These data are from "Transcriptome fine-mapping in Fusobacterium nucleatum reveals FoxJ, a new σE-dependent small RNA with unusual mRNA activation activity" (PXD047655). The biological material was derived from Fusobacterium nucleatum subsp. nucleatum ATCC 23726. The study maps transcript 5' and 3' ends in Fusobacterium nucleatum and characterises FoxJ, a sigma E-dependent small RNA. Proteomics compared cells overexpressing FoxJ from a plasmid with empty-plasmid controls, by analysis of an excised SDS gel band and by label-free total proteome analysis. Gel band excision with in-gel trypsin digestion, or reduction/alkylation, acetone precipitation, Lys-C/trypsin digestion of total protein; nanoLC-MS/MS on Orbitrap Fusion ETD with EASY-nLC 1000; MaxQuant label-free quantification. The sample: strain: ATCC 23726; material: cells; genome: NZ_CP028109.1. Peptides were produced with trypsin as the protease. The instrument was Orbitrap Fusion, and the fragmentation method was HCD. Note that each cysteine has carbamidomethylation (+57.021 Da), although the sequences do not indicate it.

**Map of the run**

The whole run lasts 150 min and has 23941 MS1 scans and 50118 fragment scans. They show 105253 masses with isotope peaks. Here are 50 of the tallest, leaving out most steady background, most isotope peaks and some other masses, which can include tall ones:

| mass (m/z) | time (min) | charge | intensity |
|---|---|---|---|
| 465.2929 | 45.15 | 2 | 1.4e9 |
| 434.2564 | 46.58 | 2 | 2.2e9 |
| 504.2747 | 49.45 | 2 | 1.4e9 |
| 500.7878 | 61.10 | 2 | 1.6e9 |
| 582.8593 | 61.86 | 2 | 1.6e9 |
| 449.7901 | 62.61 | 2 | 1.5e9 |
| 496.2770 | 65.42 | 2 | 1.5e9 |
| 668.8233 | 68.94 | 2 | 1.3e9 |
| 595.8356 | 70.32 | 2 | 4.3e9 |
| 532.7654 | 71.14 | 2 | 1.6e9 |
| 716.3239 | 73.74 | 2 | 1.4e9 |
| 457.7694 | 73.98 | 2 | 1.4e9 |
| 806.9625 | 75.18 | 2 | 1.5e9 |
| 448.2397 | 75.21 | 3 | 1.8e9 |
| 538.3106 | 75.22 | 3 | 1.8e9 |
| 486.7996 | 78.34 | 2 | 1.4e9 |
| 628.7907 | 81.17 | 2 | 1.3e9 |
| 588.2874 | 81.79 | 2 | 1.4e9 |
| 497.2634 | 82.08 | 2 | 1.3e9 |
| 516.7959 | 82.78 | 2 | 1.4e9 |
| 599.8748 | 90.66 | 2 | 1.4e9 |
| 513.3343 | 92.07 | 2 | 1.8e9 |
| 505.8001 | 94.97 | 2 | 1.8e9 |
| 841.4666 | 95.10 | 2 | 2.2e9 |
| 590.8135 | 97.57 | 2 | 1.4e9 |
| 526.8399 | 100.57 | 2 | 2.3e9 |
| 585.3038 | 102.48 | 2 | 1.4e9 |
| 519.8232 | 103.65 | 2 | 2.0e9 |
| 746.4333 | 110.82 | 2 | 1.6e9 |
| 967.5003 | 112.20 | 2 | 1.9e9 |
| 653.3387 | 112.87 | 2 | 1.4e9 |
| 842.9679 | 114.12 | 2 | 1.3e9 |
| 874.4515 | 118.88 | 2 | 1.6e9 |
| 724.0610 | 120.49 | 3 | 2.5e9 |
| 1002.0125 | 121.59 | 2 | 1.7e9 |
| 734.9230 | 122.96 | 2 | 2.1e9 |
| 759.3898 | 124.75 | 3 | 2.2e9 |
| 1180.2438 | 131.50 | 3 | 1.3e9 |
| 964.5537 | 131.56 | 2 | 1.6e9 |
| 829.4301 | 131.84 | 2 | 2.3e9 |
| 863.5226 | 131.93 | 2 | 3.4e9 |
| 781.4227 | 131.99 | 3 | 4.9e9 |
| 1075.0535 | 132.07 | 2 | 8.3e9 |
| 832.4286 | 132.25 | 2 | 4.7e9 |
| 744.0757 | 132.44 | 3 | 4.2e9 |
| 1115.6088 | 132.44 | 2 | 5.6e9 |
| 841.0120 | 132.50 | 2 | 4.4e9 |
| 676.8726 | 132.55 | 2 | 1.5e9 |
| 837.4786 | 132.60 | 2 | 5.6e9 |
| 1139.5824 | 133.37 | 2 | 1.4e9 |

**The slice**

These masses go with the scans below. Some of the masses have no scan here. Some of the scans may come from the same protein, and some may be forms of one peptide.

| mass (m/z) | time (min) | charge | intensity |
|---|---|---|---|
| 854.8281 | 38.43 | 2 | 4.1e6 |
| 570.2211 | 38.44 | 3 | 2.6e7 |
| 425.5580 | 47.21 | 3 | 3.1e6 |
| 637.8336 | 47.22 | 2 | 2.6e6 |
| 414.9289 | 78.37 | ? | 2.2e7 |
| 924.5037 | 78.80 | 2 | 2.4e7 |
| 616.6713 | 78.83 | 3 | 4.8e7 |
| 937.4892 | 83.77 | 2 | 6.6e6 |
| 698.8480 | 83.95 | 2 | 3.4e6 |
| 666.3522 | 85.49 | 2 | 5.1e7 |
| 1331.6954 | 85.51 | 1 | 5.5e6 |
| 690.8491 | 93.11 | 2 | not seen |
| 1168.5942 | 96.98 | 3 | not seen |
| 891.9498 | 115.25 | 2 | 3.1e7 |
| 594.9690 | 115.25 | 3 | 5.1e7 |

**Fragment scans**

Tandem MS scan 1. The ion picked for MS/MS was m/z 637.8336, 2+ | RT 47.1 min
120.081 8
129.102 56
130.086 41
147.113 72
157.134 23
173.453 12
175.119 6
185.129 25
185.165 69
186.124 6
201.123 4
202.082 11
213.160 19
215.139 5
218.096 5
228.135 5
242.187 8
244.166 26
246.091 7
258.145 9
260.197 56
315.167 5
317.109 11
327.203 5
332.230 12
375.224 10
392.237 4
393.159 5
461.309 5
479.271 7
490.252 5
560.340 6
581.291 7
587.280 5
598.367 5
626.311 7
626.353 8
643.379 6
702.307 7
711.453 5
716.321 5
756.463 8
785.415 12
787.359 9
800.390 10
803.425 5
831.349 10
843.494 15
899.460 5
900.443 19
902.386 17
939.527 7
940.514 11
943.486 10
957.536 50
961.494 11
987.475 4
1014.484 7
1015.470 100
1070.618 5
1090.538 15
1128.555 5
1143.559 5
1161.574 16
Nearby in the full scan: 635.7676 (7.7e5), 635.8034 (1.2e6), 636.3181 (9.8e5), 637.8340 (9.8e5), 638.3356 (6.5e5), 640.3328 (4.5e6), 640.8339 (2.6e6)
Ranked matches:
1) IAESLRDN(deam)DIK	0.99
Peak assignments: y1-H2O 129.102, y1-NH3 130.086, y1 147.113, a2 157.134, b2 185.129, int(SL) 201.123, y2-H2O 242.187, y2 260.197, y3 375.224, y4 490.252, y10²⁺ 581.291, b7 785.415, b8 900.443, y8-H2O 943.486, y8 961.494, a9 987.475, b9 1015.470, y9 1090.538, b10 1128.555, y10-H2O 1143.559, y10 1161.574

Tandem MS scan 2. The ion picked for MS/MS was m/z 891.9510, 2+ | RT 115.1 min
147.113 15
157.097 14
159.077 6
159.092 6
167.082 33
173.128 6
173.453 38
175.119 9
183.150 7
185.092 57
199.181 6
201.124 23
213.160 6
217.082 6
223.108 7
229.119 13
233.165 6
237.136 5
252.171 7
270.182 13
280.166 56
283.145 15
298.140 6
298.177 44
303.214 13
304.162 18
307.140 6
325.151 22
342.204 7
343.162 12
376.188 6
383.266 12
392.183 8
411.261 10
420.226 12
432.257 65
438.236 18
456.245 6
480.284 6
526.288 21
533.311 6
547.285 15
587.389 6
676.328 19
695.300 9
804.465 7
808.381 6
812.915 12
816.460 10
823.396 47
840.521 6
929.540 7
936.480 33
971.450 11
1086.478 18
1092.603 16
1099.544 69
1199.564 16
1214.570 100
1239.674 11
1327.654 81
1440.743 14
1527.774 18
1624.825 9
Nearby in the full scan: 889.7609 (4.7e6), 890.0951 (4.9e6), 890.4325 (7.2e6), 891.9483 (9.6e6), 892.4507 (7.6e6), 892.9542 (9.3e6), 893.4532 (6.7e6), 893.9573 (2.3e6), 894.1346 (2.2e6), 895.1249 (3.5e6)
Ranked matches:
1) SAPSIIDYLFEDERK	0.99
Peak assignments: y1 147.113, int(PS-CO) 157.097, b2 159.077, int(PS-H2O) 167.082, int(SI-CO) 173.128, int(PS) 185.092, int(SI) 201.124, int(ID) 229.119, int(PSI-H2O) 280.166, int(PSI) 298.177, y2 303.214, b4-H2O 325.151, int(IID) 342.204, b4 343.162, int(IDY) 392.183, int(PSII) 411.261, y3 432.257, b5-H2O 438.236, b5 456.245, int(PSIID) 526.288, y4 547.285, y5 676.328, y13²⁺ 812.915, y6 823.396, y7 936.480, y8 1099.544, y9 1214.570, y10 1327.654, y11 1440.743, y12 1527.774, y13 1624.825

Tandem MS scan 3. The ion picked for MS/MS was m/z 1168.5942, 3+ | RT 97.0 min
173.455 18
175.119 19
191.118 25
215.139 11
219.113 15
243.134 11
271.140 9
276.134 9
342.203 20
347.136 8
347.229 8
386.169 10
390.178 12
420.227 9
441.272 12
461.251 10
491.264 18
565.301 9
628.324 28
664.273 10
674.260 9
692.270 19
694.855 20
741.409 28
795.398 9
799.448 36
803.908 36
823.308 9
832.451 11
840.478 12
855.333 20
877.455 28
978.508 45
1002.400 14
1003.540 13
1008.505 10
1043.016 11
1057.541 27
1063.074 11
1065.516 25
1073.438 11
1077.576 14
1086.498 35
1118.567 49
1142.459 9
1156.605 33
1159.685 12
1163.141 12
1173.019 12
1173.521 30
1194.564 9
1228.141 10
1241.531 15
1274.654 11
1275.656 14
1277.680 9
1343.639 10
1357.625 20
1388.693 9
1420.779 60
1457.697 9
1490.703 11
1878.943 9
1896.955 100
Ranked matches: no peptide assigned

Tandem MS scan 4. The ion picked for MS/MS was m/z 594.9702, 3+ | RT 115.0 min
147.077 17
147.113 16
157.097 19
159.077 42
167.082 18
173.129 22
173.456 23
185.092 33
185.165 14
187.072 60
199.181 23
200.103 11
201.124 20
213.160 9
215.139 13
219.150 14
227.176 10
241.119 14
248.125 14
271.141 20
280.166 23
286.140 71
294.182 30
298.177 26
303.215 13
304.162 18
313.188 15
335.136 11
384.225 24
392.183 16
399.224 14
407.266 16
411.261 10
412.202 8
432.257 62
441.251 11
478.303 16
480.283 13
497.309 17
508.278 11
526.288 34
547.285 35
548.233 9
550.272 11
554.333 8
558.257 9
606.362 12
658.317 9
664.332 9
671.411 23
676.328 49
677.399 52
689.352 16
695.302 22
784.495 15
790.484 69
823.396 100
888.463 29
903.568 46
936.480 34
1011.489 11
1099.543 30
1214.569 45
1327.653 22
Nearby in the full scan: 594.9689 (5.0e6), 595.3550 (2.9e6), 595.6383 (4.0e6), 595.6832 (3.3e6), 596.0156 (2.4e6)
Same neutral mass as scan 2, in a different charge state and at about the same time. Shared peaks include scan 2's y3, y4, y5, y6, y7, y8, y9 and y10.
Ranked matches:
1) SAPSIIDYLFEDERK	0.99
Peak assignments: y1 147.113, b2 159.077, int(PSI-H2O) 280.166, int(PSI) 298.177, y2 303.215, int(IDY) 392.183, int(PSII) 411.261, y6²⁺ 412.202, y3 432.257, int(PSIID) 526.288, y4 547.285, y8²⁺ 550.272, y5-H2O 658.317, y10²⁺ 664.332, y5 676.328, int(PSIIDY) 689.352, y6 823.396, y7 936.480, y8 1099.543, y9 1214.569, y10 1327.653
Apparently also in the isolation window: DAVIIAQALFK, 2+, precursor 594.85. Ions: b2 187.072, b3 286.140, y2 294.182, b4 399.224, y3 407.266, y4 478.303, y5 606.362, y6 677.399, y7 790.484, y8 903.568

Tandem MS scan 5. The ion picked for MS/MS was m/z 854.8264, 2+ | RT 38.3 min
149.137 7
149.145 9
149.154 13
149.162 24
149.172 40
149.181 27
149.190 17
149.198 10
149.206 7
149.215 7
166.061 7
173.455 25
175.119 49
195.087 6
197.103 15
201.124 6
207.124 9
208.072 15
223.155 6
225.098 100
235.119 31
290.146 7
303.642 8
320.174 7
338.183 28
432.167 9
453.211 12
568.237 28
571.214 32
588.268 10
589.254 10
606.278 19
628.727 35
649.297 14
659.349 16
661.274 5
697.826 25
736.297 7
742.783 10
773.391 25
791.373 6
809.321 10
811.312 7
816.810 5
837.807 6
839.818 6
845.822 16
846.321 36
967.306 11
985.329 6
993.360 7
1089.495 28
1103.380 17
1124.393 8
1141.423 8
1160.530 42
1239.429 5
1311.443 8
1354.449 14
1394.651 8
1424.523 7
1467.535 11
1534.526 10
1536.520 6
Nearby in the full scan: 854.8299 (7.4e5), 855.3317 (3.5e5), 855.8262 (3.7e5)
Ranked matches:
1) SHLDDMCEDCRDR	0.99
Peak assignments: y1 175.119, a2 197.103, b2 225.098, y2 290.146, b3-H2O 320.174, b3 338.183, int(DCR) 432.167, b4 453.211, b5 568.237, y8²⁺ 571.214, y4-H2O 588.268, y4-NH3 589.254, y4 606.278, y9²⁺ 628.727, y11²⁺ 742.783, y12²⁺ 811.312, precursor-H2O²⁺ 845.822, precursor-NH3²⁺ 846.321, y7-NH3 993.360, b9 1103.380, y8-NH3 1124.393, y8 1141.423, y9-NH3 1239.429, y10-NH3 1354.449, y11-NH3 1467.535, b12 1534.526

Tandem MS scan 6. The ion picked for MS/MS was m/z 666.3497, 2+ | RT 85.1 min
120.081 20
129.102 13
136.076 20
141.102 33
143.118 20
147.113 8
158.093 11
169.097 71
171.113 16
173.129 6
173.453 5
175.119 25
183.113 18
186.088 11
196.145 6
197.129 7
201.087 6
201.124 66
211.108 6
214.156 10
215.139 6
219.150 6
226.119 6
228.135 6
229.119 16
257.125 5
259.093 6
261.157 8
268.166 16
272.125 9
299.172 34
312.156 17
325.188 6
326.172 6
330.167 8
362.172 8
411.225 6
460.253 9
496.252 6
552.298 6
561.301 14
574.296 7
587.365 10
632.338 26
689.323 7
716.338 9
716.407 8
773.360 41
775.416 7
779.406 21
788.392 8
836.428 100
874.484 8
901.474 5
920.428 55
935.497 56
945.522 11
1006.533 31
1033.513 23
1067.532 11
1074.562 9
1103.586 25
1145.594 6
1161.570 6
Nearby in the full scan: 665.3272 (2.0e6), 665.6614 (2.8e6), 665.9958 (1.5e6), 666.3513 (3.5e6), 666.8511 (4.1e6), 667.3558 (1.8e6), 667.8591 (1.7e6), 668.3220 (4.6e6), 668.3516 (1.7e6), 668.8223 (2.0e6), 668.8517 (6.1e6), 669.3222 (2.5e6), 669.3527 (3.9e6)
Ranked matches:
1) DIPAVGFATGVER	0.99
Peak assignments: F immonium 120.081, int(PA-CO) 141.102, int(AV-CO) 143.118, y1-NH3 158.093, int(PA) 169.097, int(AV) 171.113, y1 175.119, a2 201.124, b2-H2O 211.108, int(AVG) 228.135, b2 229.119, int(PAV) 268.166, int(PAVG) 325.188, b3 326.172, y4 460.253, y11²⁺ 552.298, y5 561.301, y6 632.338, y7 779.406, y8 836.428, y9 935.497, y10 1006.533, y11 1103.586
Apparently also in the isolation window: NAAEAVNELMIR, 2+, precursor 665.84. Ions: b2 186.088, b3 257.125, y6 775.416, y7 874.484, y8 945.522, y9 1074.562, y10 1145.594

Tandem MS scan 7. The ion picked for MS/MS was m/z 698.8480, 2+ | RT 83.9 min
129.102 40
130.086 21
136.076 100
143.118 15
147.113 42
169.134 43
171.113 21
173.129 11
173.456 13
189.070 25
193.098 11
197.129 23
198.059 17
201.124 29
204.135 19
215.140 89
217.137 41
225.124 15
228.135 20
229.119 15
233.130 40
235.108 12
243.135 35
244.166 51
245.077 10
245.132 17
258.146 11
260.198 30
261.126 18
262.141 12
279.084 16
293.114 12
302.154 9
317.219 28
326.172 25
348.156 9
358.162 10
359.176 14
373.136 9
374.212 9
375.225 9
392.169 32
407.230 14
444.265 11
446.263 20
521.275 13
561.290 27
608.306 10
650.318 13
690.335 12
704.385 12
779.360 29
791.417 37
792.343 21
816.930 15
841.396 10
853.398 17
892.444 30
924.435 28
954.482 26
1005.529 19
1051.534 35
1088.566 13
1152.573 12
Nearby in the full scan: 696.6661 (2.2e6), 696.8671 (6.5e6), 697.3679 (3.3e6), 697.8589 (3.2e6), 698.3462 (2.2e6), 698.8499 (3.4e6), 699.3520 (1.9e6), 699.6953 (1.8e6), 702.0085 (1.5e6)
Ranked matches:
1) IMM(ox)LLEENYPK	0.98
Peak assignments: y1-H2O 129.102, y1-NH3 130.086, Y immonium 136.076, y1 147.113, a2 217.137, y2 244.166, b2 245.132, int(EEN) 373.136, int(M(ox)LL) 374.212, b3 392.169, y3 407.230, y4 521.275, y5 650.318, precursor-NH3²⁺ 690.335, y6 779.360, y7 892.444, y8 1005.529, y9-CH4SO 1088.566, y9 1152.573

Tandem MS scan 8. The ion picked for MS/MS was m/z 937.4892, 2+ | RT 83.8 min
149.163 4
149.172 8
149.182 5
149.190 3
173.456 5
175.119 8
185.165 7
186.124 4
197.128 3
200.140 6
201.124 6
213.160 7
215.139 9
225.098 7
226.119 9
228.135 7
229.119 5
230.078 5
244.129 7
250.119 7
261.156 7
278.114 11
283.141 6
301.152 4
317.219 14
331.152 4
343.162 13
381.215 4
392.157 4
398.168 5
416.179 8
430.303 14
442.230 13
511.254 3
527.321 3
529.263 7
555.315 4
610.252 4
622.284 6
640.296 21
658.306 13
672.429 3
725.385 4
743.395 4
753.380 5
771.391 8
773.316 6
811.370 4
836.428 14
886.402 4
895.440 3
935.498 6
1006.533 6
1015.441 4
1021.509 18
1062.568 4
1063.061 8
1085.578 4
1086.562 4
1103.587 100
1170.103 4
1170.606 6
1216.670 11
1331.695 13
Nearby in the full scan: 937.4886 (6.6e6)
Against scan 6, the neutral mass is about 542.28 Da heavier. Recurring here: that scan's y1, y8, y9, y10 and y11. Moved by the same mass: that scan's b2 to 771.391 (b7 here).
Ranked matches:
1) ELGDKDIPAVGFATGVER	0.90
Peak assignments: y1 175.119, int(DI-CO) 201.124, a2 215.139, int(AVG) 228.135, int(DI) 229.119, int(DK) 244.129, int(GDK) 301.152, int(GDKD) 416.179, b6-H2O 640.296, b6 658.306, a7 743.395, b7-H2O 753.380, b7 771.391, y8 836.428, y9 935.498, y10 1006.533, y11-H2O 1085.578, y11-NH3 1086.562, y11 1103.587, y12 1216.670, y13 1331.695

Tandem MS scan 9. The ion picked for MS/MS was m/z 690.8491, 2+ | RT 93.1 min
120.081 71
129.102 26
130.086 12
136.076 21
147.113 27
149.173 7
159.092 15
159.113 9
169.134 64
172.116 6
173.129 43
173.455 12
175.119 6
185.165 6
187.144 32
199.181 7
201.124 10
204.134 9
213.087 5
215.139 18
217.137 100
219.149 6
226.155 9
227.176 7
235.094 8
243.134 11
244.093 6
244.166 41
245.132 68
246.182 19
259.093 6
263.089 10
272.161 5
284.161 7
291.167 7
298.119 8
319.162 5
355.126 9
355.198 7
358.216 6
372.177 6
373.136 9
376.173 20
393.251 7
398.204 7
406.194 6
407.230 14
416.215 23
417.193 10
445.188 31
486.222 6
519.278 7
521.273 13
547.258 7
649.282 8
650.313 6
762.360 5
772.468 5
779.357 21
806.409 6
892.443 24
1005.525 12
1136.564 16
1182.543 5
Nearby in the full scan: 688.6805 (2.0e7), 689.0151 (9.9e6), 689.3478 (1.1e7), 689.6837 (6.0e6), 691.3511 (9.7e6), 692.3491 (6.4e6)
Compared with scan 7, the neutral mass is about 16.00 Da lighter. The peaks in common include that scan's y1, y2, y3, y4, y5, y6, y7 and y8. Shifted by that mass: scan 7's b3 to 376.173, y9 to 1136.564.
Ranked matches:
1) IMMLLEENYPK	0.99
Peak assignments: y1-H2O 129.102, y1-NH3 130.086, Y immonium 136.076, y1 147.113, a2 217.137, y2-H2O 226.155, y2 244.166, b2 245.132, int(EEN-H2O) 355.126, int(MLL) 358.216, int(LEE) 372.177, int(EEN) 373.136, b3 376.173, y3 407.230, int(LEEN) 486.222, y4 521.273, y5 650.313, y6 779.357, y7 892.443, y8 1005.525, y9 1136.564

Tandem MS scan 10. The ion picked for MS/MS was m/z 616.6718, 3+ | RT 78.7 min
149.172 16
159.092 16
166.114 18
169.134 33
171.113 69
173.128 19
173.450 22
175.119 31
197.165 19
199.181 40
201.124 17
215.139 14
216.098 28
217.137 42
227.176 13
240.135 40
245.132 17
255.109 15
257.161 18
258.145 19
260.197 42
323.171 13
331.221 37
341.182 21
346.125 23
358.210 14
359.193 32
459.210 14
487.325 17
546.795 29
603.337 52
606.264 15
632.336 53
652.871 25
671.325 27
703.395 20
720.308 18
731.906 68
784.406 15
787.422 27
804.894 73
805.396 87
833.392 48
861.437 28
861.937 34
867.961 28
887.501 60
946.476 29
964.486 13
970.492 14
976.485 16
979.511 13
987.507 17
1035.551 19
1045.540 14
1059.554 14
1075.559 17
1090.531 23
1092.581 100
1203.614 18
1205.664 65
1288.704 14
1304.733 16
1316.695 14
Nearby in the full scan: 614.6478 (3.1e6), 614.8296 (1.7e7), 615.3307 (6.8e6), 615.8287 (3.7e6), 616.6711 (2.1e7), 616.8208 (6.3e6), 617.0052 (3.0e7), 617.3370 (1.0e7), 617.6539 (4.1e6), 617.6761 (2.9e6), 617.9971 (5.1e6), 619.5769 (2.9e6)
Ranked matches:
1) LGSQGTVLGGGRYDNLLK	0.99
Peak assignments: b2 171.113, b3-H2O 240.135, b3 258.145, y2 260.197, y4 487.325, y10²⁺ 546.795, y11²⁺ 603.337, y12²⁺ 652.871, y13²⁺ 703.395, y14²⁺ 731.906, y15-NH3²⁺ 787.422, y17²⁺ 867.961, y9 1035.551, y10-NH3 1075.559, y10 1092.581, y11 1205.664, y12 1304.733

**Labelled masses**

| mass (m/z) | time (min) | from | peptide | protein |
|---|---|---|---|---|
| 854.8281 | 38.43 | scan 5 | SHLDDMCEDCRDR | hisS |
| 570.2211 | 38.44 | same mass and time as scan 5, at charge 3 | SHLDDMCEDCRDR | hisS |
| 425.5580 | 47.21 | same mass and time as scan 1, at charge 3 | IAESLRDN(deam)DIK | hisS |
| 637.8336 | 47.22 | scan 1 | IAESLRDN(deam)DIK | hisS |
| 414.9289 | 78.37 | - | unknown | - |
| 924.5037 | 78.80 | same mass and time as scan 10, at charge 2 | LGSQGTVLGGGRYDNLLK | hisS |
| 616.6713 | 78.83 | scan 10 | LGSQGTVLGGGRYDNLLK | hisS |
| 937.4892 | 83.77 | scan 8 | ELGDKDIPAVGFATGVER | hisS |
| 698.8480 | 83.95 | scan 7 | IMM(ox)LLEENYPK | hisS |
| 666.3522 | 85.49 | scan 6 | DIPAVGFATGVER | hisS |
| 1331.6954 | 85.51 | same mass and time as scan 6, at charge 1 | DIPAVGFATGVER | hisS |
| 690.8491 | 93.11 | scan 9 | IMMLLEENYPK | hisS |
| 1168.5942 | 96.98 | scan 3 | unknown | - |
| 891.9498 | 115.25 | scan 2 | SAPSIIDYLFEDERK | hisS |
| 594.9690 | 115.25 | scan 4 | SAPSIIDYLFEDERK | hisS |

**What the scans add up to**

- Scans 1, 2, 4, 5, 6, 7, 8, 9 and 10: 7 peptides of Histidine--tRNA ligase (hisS, Q8RGJ5). These scans cover residues 186-198, 220-234, 275-321 and 342-352 of its 413 residues.